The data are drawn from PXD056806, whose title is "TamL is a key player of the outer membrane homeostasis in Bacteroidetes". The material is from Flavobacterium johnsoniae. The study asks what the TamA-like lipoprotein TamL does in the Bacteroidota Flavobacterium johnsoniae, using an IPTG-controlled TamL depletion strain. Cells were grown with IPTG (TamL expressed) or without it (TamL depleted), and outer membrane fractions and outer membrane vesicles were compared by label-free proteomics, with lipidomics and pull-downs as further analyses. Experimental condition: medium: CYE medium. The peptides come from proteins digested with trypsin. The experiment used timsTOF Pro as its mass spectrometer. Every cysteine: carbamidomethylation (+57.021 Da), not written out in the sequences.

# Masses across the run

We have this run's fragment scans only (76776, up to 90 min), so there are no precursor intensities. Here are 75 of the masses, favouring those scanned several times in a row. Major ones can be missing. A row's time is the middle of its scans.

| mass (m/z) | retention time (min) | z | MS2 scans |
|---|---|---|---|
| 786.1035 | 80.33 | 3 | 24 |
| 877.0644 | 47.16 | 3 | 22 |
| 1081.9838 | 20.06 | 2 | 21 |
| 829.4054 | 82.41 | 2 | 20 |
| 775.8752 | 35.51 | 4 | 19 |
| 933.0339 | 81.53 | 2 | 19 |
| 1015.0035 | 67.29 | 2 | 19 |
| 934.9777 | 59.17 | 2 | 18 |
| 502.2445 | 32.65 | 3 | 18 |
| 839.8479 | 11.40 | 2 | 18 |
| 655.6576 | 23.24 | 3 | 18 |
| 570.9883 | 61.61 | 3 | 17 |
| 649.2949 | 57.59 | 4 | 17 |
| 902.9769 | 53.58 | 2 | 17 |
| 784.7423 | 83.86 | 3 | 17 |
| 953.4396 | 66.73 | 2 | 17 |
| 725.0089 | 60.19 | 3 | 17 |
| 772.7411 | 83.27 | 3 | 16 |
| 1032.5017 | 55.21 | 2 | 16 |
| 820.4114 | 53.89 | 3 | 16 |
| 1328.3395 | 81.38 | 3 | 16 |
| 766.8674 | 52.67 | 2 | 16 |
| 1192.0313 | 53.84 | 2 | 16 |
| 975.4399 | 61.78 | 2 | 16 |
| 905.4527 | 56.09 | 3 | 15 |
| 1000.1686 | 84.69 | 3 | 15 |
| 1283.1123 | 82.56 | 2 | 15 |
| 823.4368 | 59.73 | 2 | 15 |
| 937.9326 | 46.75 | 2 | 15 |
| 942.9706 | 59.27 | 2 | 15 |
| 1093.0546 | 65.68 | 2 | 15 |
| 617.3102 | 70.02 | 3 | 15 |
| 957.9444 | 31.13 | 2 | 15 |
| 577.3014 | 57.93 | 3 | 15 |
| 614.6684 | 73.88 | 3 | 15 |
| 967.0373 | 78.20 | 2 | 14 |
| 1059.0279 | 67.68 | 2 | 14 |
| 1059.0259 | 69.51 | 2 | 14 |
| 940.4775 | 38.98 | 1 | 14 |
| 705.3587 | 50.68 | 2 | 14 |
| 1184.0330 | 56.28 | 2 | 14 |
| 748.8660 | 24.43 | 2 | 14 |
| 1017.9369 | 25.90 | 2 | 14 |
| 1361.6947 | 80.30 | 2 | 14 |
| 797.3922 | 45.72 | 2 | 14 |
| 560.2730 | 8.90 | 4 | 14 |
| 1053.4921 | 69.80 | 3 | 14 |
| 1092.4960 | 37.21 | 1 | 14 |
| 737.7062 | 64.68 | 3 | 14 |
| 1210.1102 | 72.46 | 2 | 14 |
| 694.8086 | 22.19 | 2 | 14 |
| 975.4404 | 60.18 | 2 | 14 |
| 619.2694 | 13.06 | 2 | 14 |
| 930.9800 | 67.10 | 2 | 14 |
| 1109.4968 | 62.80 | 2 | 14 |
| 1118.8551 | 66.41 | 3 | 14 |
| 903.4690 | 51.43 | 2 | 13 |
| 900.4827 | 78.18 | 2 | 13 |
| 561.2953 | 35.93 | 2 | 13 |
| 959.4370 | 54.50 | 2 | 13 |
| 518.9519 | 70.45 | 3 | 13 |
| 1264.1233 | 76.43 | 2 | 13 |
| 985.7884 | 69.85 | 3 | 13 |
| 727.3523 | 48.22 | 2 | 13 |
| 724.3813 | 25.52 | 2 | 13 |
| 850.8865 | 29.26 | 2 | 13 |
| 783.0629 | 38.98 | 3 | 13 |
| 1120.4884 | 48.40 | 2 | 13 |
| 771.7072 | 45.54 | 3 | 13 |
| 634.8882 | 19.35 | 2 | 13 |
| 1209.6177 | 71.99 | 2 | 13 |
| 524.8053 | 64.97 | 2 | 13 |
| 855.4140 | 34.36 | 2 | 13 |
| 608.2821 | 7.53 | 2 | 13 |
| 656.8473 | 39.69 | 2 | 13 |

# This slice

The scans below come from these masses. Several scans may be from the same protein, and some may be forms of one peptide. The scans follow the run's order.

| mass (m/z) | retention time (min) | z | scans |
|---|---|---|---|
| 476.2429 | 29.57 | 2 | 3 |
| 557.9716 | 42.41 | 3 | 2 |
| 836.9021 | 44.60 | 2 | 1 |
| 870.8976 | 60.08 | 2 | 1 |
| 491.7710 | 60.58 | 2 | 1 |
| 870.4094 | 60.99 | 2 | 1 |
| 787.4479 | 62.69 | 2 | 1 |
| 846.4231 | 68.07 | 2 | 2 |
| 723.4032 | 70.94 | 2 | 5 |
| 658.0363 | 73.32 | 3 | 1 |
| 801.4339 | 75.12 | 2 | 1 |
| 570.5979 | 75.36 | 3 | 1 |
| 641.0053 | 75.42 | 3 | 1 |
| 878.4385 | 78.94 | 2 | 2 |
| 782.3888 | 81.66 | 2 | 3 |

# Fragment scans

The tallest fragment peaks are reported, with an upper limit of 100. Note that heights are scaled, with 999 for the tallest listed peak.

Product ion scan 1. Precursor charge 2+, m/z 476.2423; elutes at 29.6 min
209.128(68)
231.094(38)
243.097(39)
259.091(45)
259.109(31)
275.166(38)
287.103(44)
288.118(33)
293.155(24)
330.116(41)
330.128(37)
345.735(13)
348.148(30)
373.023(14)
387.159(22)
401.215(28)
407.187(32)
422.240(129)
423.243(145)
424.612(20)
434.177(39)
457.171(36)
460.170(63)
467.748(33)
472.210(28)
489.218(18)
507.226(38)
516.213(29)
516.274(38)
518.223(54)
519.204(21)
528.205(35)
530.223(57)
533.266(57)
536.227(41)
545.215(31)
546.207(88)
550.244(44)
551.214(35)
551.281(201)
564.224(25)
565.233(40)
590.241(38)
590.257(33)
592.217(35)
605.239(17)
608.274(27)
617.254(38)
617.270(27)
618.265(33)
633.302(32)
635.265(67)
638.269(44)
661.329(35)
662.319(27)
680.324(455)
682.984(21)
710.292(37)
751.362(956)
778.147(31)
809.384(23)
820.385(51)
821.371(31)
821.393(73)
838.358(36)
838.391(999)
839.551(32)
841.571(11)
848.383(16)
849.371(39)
Annotation:
| m/z | ion |
|---|---|
| 422.24 | y(4) |
| 551.28 | y(5) +E |
| 680.32 | y(6) +E |
| 751.36 | y(7) +A |
| 838.39 | y(8) +S |
| 533.27 | y(5)-H2O |
| 662.32 | y(6)-H2O |
| 820.39 | y(8)-H2O |
| 821.37 | y(8)-NH3 |
| 259.09 | internal EE |
| 288.12 | internal SAE |
| 330.13 | internal AEE |
Candidate sequences:
- ISAEEFAGK (firm, 99%)

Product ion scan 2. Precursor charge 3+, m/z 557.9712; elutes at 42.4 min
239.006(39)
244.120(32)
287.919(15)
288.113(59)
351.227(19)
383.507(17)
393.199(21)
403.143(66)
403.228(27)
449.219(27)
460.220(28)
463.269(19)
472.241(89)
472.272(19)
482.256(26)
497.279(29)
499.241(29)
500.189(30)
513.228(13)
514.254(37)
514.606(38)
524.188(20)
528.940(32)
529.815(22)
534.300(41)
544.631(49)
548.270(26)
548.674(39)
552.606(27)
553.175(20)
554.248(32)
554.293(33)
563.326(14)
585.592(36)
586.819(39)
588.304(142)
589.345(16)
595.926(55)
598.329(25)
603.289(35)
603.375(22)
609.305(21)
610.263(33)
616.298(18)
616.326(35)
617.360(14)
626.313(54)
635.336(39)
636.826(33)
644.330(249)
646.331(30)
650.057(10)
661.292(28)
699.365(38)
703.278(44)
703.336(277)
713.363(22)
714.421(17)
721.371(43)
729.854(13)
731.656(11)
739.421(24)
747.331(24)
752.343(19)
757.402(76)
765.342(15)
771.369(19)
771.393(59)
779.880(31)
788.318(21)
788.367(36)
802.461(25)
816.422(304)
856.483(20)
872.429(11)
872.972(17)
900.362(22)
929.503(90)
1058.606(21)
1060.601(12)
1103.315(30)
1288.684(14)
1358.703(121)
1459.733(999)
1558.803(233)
Annotation:
| m/z | ion |
|---|---|
| 403.23 | y(3) +VER |
| 588.30 | y(5) +GQ |
| 703.34 | y(6) +D |
| 816.42 | y(7) +I |
| 929.50 | y(8) +L |
| 586.82 | y(10)²⁺ +DK |
| 644.33 | y(11)²⁺ +D |
| 1358.70 | y(12) +A |
| 1459.73 | y(13) +T |
| 1558.80 | y(14) +V |
| 856.48 | b(8) |
| 635.34 | b(12)²⁺ |
| 514.25 | y(4)-NH3 |
| 721.37 | y(13)-H2O²⁺ |
| 771.39 | y(14)-NH3²⁺ |
| 482.26 | b(5)-H2O |
| 403.14 | internal TADD |
| 472.24 | internal DDKL |
Candidate sequences:
- IVTADDKLIDGQVER (firm, 99%)

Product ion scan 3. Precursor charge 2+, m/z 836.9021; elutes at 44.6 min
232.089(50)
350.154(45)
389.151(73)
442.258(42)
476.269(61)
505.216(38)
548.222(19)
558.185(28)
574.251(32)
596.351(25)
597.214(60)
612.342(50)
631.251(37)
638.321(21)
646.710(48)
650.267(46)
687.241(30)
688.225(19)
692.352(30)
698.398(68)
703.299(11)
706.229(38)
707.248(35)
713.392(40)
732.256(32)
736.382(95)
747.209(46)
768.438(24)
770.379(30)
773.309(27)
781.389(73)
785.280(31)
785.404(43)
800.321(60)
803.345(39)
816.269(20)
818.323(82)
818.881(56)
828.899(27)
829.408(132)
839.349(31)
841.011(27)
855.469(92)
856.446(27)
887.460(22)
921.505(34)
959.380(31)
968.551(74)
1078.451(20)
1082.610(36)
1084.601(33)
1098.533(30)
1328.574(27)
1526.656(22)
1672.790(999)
Annotation:
| m/z | ion |
|---|---|
| 596.35 | y(5) |
| 768.44 | y(7) +AT |
| 855.47 | y(8) +S |
| 968.55 | y(9) +I |
| 389.15 | b(3) +DSW |
| 818.32 | b(7) |
| 476.27 | y(9)-NH3²⁺ |
| 770.38 | y(14)-H2O²⁺ |
| 687.24 | b(6)-H2O |
| 688.23 | b(6)-NH3 |
| 800.32 | b(7)-H2O |
| 959.38 | b(9)-NH3 |
| 1672.79 | p |
Candidate sequences:
- DSWSDNISATHIQAK (good, 90%)

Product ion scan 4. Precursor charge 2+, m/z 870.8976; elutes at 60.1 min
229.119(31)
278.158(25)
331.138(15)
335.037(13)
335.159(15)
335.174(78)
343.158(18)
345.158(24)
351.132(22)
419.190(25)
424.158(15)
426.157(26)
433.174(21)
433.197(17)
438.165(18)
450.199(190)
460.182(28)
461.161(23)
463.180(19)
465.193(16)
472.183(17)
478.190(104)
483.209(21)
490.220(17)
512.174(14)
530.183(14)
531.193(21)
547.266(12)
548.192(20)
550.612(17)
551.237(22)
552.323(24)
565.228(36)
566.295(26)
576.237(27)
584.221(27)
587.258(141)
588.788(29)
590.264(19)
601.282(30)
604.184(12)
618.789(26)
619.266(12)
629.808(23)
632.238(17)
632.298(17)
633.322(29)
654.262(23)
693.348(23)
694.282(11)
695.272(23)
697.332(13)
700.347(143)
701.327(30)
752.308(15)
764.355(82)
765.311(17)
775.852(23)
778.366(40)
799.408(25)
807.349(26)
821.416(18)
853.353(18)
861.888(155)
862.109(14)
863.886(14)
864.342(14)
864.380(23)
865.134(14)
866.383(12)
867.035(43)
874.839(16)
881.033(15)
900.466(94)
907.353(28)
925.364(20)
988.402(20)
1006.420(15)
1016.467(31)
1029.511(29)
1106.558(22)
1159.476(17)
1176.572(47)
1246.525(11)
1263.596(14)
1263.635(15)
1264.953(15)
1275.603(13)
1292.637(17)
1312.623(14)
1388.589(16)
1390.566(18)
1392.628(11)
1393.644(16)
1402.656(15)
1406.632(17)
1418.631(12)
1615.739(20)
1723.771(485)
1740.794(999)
Annotation:
| m/z | ion |
|---|---|
| 278.16 | y(2) +MK |
| 335.17 | y(3) +G |
| 450.20 | y(4) +N(+0.98) |
| 587.26 | y(5) +H |
| 700.35 | y(6) +L |
| 799.41 | y(7) +V |
| 900.47 | y(8) +T |
| 1029.51 | y(9) +E |
| 1176.57 | y(10) +F |
| 588.79 | y(10)²⁺ |
| 1263.60 | y(11) +S |
| 632.30 | y(11)²⁺ |
| 1392.63 | y(12) +E |
| 778.37 | y(13)²⁺ +Y |
| 478.19 | b(4) |
| 565.23 | b(5) +S |
| 1406.63 | b(12) |
| 433.17 | y(4)-NH3 |
| 331.14 | b(3)-H2O |
| 460.18 | b(4)-H2O |
| 461.16 | b(4)-NH3 |
| 548.19 | b(5)-NH3 |
| 694.28 | b(6)-H2O |
| 695.27 | b(6)-NH3 |
| 925.36 | b(8)-NH3 |
| 1388.59 | b(12)-H2O |
| 861.89 | p-H2O²⁺ |
| 1740.79 | p |
Candidate sequences:
- QGYESFETVLHN(+0.98)GMK (firm, 99%)

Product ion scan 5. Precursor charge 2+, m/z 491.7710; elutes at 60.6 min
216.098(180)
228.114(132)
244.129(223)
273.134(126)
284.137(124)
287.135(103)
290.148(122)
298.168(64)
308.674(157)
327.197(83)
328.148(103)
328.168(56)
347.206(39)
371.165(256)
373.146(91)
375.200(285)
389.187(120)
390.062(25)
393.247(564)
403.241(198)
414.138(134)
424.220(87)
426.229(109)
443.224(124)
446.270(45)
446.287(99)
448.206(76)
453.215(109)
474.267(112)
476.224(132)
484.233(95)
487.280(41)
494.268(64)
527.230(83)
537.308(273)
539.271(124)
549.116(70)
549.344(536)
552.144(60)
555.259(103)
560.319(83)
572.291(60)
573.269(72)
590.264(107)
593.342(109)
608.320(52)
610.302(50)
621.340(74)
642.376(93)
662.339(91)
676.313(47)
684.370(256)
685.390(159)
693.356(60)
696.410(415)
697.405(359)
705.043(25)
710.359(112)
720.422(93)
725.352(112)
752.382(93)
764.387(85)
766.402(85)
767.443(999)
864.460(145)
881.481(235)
Annotation:
| m/z | ion |
|---|---|
| 393.25 | y(3) +VFK |
| 549.34 | y(5) +GV |
| 696.41 | y(6) +F |
| 767.44 | y(7) +A |
| 881.48 | y(8) +N |
| 216.10 | b(2) +TN |
| 287.14 | b(3) +A |
| 864.46 | y(8)-NH3 |
| 572.29 | b(6)-H2O |
| 573.27 | b(6)-NH3 |
| 375.20 | internal AFGV |
Candidate sequences:
- TNAFGVVFK (firm, 99%)

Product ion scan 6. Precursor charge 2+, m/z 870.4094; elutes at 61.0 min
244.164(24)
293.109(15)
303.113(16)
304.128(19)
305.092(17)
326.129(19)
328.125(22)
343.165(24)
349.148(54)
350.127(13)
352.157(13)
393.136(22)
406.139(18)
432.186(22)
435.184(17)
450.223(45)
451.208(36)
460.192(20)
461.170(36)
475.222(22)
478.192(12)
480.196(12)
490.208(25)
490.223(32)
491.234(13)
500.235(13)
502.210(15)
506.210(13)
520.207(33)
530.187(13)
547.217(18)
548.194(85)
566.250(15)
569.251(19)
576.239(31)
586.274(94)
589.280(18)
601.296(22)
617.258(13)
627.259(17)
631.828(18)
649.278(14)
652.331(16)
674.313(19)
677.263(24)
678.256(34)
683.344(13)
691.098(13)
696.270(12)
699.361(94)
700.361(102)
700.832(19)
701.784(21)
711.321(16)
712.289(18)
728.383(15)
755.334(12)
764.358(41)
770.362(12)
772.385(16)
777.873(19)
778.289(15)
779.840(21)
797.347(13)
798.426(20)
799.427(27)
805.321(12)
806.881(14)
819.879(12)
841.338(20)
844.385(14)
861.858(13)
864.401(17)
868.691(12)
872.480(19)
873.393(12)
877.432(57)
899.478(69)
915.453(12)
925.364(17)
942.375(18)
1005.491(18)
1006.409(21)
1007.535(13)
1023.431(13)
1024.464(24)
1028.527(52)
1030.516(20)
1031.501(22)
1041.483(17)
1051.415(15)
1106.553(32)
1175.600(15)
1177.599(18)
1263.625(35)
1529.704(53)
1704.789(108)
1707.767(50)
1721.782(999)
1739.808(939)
Relative to scan 4, the neutral mass is about 0.98 Da lighter. Shared peaks include scan 4's b(4). Shifted by that mass: scan 4's y(5) to 586.27, y(6) to 699.36, y(7) to 798.43, y(8) to 899.48, y(9) to 1028.53.
Annotation:
| m/z | ion |
|---|---|
| 586.27 | y(5) |
| 699.36 | y(6) +L |
| 798.43 | y(7) +V |
| 899.48 | y(8) +T |
| 1028.53 | y(9) +E |
| 1175.60 | y(10) +F |
| 777.87 | y(13)²⁺ +YES |
| 349.15 | b(3) +QGY |
| 478.19 | b(4) +E |
| 712.29 | b(6) +SF |
| 841.34 | b(7) +E |
| 942.38 | b(8) +T |
| 797.35 | b(14)²⁺ |
| 432.19 | y(4)-NH3 |
| 569.25 | y(5)-NH3 |
| 461.17 | b(4)-NH3 |
| 547.22 | b(5)-H2O |
| 548.19 | b(5)-NH3 |
| 925.36 | b(8)-NH3 |
| 1023.43 | b(9)-H2O |
| 1739.81 | p |
Candidate sequences:
- QGYESFETVLHNGMK (firm, 99%)

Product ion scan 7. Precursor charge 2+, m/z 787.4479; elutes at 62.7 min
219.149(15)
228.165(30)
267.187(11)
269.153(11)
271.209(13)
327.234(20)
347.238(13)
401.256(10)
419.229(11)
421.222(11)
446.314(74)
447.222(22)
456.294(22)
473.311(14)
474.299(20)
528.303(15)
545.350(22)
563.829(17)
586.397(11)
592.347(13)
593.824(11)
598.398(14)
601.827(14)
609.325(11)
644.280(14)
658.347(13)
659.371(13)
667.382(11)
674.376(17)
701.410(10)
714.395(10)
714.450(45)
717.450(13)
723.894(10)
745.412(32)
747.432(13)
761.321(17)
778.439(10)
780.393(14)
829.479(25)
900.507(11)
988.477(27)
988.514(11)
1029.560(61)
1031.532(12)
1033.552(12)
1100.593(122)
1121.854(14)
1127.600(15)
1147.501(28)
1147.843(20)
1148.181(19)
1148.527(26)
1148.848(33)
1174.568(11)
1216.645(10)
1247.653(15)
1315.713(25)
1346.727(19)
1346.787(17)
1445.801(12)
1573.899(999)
Annotation:
| m/z | ion |
|---|---|
| 473.31 | y(4) |
| 586.40 | y(5) +L |
| 714.45 | y(6) +Q |
| 829.48 | y(7) +D |
| 900.51 | y(8) +A |
| 1029.56 | y(9) +E |
| 1100.59 | y(10) +A |
| 1247.65 | y(11) +F |
| 1346.73 | y(12) +V |
| 1445.80 | y(13) +V |
| 327.23 | b(3) +KVV |
| 474.30 | b(4) +F |
| 545.35 | b(5) +A |
| 674.38 | b(6) +E |
| 745.41 | b(7) +A |
| 988.51 | b(9) +DQ |
| 714.40 | b(13)²⁺ |
| 456.29 | b(4)-H2O |
| 446.31 | a(4) |
| 778.44 | p-H2O²⁺ |
| 1573.90 | p |
| 447.22 | internal VFAE |
Candidate sequences:
- KVVFAEADQLNVLK (firm, 99%)

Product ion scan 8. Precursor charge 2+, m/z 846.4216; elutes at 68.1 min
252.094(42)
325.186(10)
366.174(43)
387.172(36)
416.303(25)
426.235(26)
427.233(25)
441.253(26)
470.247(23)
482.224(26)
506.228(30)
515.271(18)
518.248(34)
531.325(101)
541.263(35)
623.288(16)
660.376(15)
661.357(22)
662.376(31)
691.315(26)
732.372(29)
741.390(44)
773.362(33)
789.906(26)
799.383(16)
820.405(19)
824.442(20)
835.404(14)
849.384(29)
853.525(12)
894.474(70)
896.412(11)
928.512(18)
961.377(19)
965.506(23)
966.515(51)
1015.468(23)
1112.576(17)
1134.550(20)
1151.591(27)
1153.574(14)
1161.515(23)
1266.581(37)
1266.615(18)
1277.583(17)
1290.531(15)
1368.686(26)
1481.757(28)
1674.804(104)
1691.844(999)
Annotation:
| m/z | ion |
|---|---|
| 416.30 | y(3) +KLR |
| 531.33 | y(4) +D |
| 660.38 | y(5) +E |
| 894.47 | y(7) +AY |
| 965.51 | y(8) +A |
| 1151.59 | y(9) +W |
| 1266.62 | y(10) +D |
| 325.19 | b(3) +NPI |
| 426.24 | b(4) +T |
| 541.26 | b(5) +D |
| 1161.52 | b(10) |
| 1134.55 | y(9)-NH3 |
| 732.37 | y(12)-NH3²⁺ |
| 1015.47 | b(9)-NH3 |
| 1691.84 | p |
Candidate sequences:
- NPITDWAAYEDKLR (firm, 99%)

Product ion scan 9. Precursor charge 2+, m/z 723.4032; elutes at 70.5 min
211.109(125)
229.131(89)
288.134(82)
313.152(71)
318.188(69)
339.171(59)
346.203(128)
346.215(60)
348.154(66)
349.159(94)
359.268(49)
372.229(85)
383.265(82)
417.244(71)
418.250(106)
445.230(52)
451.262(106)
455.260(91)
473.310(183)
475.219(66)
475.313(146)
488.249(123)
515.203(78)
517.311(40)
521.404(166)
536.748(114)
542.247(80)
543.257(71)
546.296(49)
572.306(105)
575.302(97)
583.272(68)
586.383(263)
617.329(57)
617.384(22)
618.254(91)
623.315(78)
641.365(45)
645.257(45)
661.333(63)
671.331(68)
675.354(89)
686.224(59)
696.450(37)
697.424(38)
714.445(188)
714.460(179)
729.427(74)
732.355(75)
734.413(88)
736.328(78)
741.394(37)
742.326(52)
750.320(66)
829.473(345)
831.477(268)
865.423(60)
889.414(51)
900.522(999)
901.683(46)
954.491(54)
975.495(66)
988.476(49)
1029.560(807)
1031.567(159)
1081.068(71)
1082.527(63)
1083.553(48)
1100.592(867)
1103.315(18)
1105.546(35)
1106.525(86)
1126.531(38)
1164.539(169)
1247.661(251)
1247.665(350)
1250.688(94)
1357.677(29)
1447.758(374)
Compared with scan 7, the neutral mass is about 128.09 Da lighter. Recurring here: that scan's y(4), y(5), y(6), y(7), y(8), y(9), y(10) and y(11). Moved by the same mass: that scan's b(4) to 346.22 (b(3) here), b(6) to 546.30 (b(5) here), b(7) to 617.33 (b(6) here).
Annotation:
| m/z | ion |
|---|---|
| 359.27 | y(3) +VLK |
| 473.31 | y(4) +N |
| 586.38 | y(5) +L |
| 714.45 | y(6) +Q |
| 829.47 | y(7) +D |
| 900.52 | y(8) +A |
| 1029.56 | y(9) +E |
| 1100.59 | y(10) +A |
| 1247.66 | y(11) +F |
| 346.22 | b(3) +VVF |
| 417.24 | b(4) +A |
| 546.30 | b(5) +E |
| 617.33 | b(6) +A |
| 732.36 | b(7) +D |
| 697.42 | y(6)-NH3 |
| 1083.55 | y(10)-NH3 |
| 348.15 | internal FAE |
| 455.26 | internal QLNV |
Candidate sequences:
- VVFAEADQLNVLK (firm, 99%)

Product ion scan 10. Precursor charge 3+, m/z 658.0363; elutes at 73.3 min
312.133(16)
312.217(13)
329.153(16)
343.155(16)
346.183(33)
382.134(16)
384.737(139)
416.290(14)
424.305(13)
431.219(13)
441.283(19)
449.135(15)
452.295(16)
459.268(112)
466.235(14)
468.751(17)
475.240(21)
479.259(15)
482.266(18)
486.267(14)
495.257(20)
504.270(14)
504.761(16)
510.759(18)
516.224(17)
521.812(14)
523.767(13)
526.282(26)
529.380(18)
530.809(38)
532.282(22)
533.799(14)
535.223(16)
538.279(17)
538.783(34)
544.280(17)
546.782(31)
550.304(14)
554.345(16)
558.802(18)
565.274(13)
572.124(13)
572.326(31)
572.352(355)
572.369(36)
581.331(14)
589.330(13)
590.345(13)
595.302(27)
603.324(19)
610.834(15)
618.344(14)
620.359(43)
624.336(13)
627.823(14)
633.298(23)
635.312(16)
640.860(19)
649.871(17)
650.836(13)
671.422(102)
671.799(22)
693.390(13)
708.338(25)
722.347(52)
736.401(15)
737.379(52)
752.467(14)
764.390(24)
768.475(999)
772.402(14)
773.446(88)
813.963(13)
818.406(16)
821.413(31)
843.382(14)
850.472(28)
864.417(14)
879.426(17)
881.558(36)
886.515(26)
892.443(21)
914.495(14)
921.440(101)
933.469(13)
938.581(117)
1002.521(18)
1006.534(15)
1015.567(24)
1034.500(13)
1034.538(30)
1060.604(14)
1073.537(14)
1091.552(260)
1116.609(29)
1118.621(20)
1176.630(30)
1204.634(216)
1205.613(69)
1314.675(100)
Annotation:
| m/z | ion |
|---|---|
| 346.18 | y(3) +GNR |
| 459.27 | y(4) +L |
| 572.35 | y(5) +L |
| 671.42 | y(6) +V |
| 768.48 | y(7) +P |
| 384.74 | y(7)²⁺ |
| 881.56 | y(8) +I |
| 441.28 | y(8)²⁺ |
| 938.58 | y(9) +G |
| 620.36 | b(6) |
| 864.42 | b(8) +ED |
| 921.44 | b(9) +G |
| 1034.54 | b(10) +I |
| 1091.55 | b(11) +G |
| 1204.63 | b(12) +I |
| 813.96 | b(16)²⁺ |
| 329.15 | y(3)-NH3 |
| 736.40 | y(14)-H2O²⁺ |
| 603.32 | b(6)-NH3 |
| 1073.54 | b(11)-H2O |
| 1006.53 | a(10) |
| 382.13 | internal HED |
| 479.26 | internal IVHE |
Candidate sequences:
- AAQIVHEDGIGIPVLLGNR (firm, 99%)

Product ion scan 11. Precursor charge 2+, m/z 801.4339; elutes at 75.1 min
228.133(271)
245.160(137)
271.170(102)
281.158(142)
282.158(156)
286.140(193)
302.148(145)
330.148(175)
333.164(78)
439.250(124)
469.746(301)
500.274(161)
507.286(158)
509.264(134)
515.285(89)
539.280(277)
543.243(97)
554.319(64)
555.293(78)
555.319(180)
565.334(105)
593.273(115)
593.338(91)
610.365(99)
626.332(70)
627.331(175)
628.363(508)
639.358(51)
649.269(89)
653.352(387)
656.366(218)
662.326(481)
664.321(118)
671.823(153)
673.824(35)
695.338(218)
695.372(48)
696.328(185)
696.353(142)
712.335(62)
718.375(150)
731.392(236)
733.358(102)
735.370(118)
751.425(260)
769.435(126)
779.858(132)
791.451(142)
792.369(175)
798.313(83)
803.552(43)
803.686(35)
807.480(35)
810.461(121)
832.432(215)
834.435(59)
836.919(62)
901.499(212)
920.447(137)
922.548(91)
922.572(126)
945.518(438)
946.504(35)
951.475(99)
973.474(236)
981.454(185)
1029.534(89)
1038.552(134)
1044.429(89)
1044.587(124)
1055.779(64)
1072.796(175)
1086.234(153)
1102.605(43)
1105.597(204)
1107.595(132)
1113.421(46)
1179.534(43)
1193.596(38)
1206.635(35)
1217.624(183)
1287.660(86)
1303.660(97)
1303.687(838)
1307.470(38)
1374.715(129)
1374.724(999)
Annotation:
| m/z | ion |
|---|---|
| 731.39 | y(6) |
| 901.50 | y(8) +GI |
| 1105.60 | y(10) +FG |
| 1206.64 | y(11) +T |
| 1303.69 | y(12) +P |
| 1374.72 | y(13) +A |
| 228.13 | b(2) +NI |
| 281.16 | b(3)-H2O |
| 626.33 | b(6)-H2O |
Candidate sequences:
- NIAPTFGGINLEDIK (good, 90%)
Likely co-fragmented peptide: LGTLDGVLVAPGFGER, 2+, precursor 800.94. Ions: b(5) 500.27, y(6) 662.33, y(7) 733.36, y(8) 832.43, y(9) 945.52, y(10) 1044.59

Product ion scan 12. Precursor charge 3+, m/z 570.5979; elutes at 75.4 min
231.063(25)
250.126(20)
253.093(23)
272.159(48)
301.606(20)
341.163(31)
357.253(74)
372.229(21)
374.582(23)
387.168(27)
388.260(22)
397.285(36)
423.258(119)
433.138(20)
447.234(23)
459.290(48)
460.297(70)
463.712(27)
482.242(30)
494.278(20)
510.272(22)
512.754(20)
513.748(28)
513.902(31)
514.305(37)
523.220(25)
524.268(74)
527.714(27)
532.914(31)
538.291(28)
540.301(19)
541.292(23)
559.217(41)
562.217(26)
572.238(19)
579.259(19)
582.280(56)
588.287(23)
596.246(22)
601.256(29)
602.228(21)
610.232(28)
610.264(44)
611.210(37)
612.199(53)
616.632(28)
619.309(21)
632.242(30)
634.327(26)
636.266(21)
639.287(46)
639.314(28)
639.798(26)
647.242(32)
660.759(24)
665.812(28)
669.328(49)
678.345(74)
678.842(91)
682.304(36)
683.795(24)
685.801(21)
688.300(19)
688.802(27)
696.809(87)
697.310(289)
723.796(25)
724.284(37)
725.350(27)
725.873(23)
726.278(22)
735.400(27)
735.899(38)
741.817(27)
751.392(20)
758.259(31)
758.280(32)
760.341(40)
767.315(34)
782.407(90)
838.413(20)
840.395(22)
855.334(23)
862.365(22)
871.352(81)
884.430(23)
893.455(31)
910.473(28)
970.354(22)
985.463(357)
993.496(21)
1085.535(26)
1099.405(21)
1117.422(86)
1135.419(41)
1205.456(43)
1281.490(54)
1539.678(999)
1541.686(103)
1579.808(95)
Annotation:
| m/z | ion |
|---|---|
| 423.26 | y(3) +YLK |
| 538.29 | y(4) +D |
| 669.33 | y(5) +M |
| 782.41 | y(6) +L |
| 910.47 | y(7) +Q |
| 524.27 | y(8)²⁺ +H |
| 639.29 | y(10)²⁺ +DD |
| 696.81 | y(11)²⁺ +D |
| 1539.68 | y(12) +F |
| 893.46 | y(7)-NH3 |
| 447.23 | y(7)-NH3²⁺ |
| 688.30 | y(11)-NH3²⁺ |
| 523.22 | internal LMDY |
| 688.80 | y(11)-NH3²⁺ iso1 |
Candidate sequences:
- GLFDDDHQLMDYLK (firm, 99%)

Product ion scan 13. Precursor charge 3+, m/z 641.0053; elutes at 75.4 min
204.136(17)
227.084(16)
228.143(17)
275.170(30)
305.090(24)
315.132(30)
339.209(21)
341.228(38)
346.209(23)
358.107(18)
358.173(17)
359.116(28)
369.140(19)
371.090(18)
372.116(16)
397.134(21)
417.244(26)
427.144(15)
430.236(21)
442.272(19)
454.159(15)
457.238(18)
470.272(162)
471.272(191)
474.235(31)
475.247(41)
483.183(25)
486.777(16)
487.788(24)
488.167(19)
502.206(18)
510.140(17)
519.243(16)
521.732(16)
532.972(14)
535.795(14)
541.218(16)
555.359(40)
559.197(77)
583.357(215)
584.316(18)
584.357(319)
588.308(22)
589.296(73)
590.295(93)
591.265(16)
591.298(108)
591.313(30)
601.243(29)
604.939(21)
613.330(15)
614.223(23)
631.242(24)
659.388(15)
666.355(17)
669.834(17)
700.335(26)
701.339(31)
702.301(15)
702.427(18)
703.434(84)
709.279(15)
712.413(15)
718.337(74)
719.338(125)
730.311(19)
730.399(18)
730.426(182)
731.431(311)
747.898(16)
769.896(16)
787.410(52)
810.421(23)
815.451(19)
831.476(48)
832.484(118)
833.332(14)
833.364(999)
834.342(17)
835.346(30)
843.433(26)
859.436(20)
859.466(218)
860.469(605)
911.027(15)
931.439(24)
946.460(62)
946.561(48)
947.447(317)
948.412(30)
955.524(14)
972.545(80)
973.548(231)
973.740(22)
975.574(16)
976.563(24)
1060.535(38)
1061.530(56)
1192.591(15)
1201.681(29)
Annotation: none made
Candidate sequences: no confident match
Part of the spectrum fits: RALELFELIDENEAAGK, 3+, precursor 640.00. Ions: y(2) 204.14, y(3) 275.17, b(3) 341.23, y(4) 346.21, b(4) 470.27, y(5) 475.25, b(5) 583.36, y(6) 589.30, y(7) 718.34, b(6) 730.43, y(8) 833.36, b(7) 859.47, b(8) 972.55

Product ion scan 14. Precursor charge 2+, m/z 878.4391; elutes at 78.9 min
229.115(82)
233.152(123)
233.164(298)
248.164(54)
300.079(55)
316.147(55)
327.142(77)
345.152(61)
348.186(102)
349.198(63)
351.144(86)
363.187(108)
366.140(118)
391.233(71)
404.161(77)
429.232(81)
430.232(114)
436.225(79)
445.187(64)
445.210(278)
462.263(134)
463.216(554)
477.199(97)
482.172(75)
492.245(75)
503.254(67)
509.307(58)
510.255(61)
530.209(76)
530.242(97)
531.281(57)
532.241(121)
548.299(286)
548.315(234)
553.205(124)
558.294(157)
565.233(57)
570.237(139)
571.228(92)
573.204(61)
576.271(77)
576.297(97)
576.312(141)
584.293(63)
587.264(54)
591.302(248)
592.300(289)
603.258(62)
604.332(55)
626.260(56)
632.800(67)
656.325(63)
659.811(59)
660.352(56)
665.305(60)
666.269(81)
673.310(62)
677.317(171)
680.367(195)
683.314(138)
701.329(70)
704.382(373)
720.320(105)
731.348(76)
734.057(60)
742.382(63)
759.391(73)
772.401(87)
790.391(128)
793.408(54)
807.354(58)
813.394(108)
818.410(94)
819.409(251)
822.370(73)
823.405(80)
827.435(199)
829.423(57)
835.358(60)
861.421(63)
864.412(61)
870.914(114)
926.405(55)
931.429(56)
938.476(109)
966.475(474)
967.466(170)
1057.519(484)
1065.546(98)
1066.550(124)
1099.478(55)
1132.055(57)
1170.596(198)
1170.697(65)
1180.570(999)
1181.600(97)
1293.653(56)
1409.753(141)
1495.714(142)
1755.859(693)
Annotation:
| m/z | ion |
|---|---|
| 248.16 | y(2) +TK |
| 363.19 | y(3) +D |
| 591.30 | y(5) +EV |
| 704.38 | y(6) +I |
| 819.41 | y(7) +D |
| 966.48 | y(8) +F |
| 1065.55 | y(9) +V |
| 1180.57 | y(10) +D |
| 1293.65 | y(11) +I |
| 1495.71 | y(13) +SD |
| 348.19 | b(3) +IFS |
| 463.22 | b(4) +D |
| 576.30 | b(5) +I |
| 790.39 | b(7) +DV |
| 445.21 | b(4)-H2O |
| 558.29 | b(5)-H2O |
| 673.31 | b(6)-H2O |
| 233.16 | a(2) |
| 1755.86 | p |
| 477.20 | internal DVFD |
| 1066.55 | y(9) iso1 |
Candidate sequences:
- IFSDIDVFDIEVDTK (firm, 99%)

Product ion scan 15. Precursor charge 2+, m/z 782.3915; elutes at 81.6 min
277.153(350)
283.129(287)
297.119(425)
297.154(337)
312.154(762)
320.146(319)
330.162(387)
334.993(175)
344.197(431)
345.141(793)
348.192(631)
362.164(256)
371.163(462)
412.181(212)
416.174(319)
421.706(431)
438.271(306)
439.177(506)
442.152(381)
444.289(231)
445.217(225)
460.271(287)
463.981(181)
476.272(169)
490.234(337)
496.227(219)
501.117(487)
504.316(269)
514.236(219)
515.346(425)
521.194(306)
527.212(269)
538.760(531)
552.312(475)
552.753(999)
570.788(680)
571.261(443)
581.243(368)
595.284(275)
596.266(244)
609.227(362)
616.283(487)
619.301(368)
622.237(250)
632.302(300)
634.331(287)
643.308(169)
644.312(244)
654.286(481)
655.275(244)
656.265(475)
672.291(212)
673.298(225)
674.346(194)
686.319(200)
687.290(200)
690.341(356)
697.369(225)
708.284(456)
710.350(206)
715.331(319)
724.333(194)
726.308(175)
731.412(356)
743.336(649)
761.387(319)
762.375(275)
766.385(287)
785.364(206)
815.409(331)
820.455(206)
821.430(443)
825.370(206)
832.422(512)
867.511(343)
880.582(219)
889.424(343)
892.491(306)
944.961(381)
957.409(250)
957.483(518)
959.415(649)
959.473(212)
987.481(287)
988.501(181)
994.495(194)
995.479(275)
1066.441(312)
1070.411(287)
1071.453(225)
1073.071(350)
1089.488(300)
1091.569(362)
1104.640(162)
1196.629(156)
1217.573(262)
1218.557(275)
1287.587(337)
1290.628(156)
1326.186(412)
Annotation:
| m/z | ion |
|---|---|
| 460.27 | y(4) |
| 821.43 | y(7) +VDF |
| 892.49 | y(8) +A |
| 1091.57 | y(10) +QA |
| 345.14 | b(3) +TEN |
| 416.17 | b(4) +A |
| 672.29 | b(7) +GQA |
| 743.34 | b(8) +A |
| 957.41 | b(10) +VD |
| 1217.57 | b(12) +FI |
| 330.16 | y(3)-NH3 |
| 654.29 | b(7)-H2O |
| 655.28 | b(7)-NH3 |
| 726.31 | b(8)-NH3 |
| 825.37 | b(9)-NH3 |
| 1287.59 | b(13)-NH3 |
| 715.33 | a(8) |
Candidate sequences:
- TENAGQAAVDFISQL (firm, 99%)

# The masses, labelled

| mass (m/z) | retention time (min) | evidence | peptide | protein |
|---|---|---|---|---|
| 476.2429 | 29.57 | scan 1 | ISAEEFAGK | Beta-lactamase domain protein (A5FA92) |
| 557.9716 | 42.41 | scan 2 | IVTADDKLIDGQVER | Trigger factor, N-terminal domain protein (A5FJ86) |
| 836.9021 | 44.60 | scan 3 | DSWSDNISATHIQAK | TonB-dependent receptor (A5FI41) |
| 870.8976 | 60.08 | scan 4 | QGYESFETVLHN(+0.98)GMK | Beta-lactamase domain protein (A5FA92) |
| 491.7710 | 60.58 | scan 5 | TNAFGVVFK | TonB-dependent receptor (A5FI41) |
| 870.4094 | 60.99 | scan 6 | QGYESFETVLHNGMK | Beta-lactamase domain protein (A5FA92) |
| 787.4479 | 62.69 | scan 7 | KVVFAEADQLNVLK | Malate dehydrogenase (Oxaloacetate-decarboxylating) (NADP(+))., Phosphate acetyltransferase (A5FJD9) |
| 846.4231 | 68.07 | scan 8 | NPITDWAAYEDKLR | Malate dehydrogenase (Oxaloacetate-decarboxylating) (NADP(+))., Phosphate acetyltransferase (A5FJD9) |
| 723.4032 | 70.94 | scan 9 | VVFAEADQLNVLK | Malate dehydrogenase (Oxaloacetate-decarboxylating) (NADP(+))., Phosphate acetyltransferase (A5FJD9) |
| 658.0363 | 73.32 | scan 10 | AAQIVHEDGIGIPVLLGNR | Malate dehydrogenase (Oxaloacetate-decarboxylating) (NADP(+))., Phosphate acetyltransferase (A5FJD9) |
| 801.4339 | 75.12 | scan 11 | NIAPTFGGINLEDIK | Malate dehydrogenase (Oxaloacetate-decarboxylating) (NADP(+))., Phosphate acetyltransferase (A5FJD9) |
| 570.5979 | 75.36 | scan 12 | GLFDDDHQLMDYLK | Trigger factor, N-terminal domain protein (A5FJ86) |
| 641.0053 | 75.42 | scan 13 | unknown | - |
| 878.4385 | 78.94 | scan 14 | IFSDIDVFDIEVDTK | Malate dehydrogenase (Oxaloacetate-decarboxylating) (NADP(+))., Phosphate acetyltransferase (A5FJD9) |
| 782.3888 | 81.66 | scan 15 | TENAGQAAVDFISQL | trpC |

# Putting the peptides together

- Scans 1, 4 and 6: 2 peptides of Beta-lactamase domain protein (Fjoh_4881, A5FA92). These scans cover residues 243-257 and 364-372 of its 471 residues.
- Scans 2 and 12: 2 peptides of Trigger factor, N-terminal domain protein (Fjoh_1701, A5FJ86). These scans cover residues 131-145 and 210-223 of its 440 residues.
- Scans 3 and 5: 2 peptides of TonB-dependent receptor (Fjoh_2098, A5FI41). These scans cover residues 223-237 and 600-608 of its 794 residues.
- Scans 7, 8, 9, 10, 11 and 14: 6 peptides of Malate dehydrogenase (Oxaloacetate-decarboxylating) (NADP(+))., Phosphate acetyltransferase (Fjoh_1651, A5FJD9). These scans cover residues 101-115, 126-140, 407-420 and 443-475 of its 763 residues.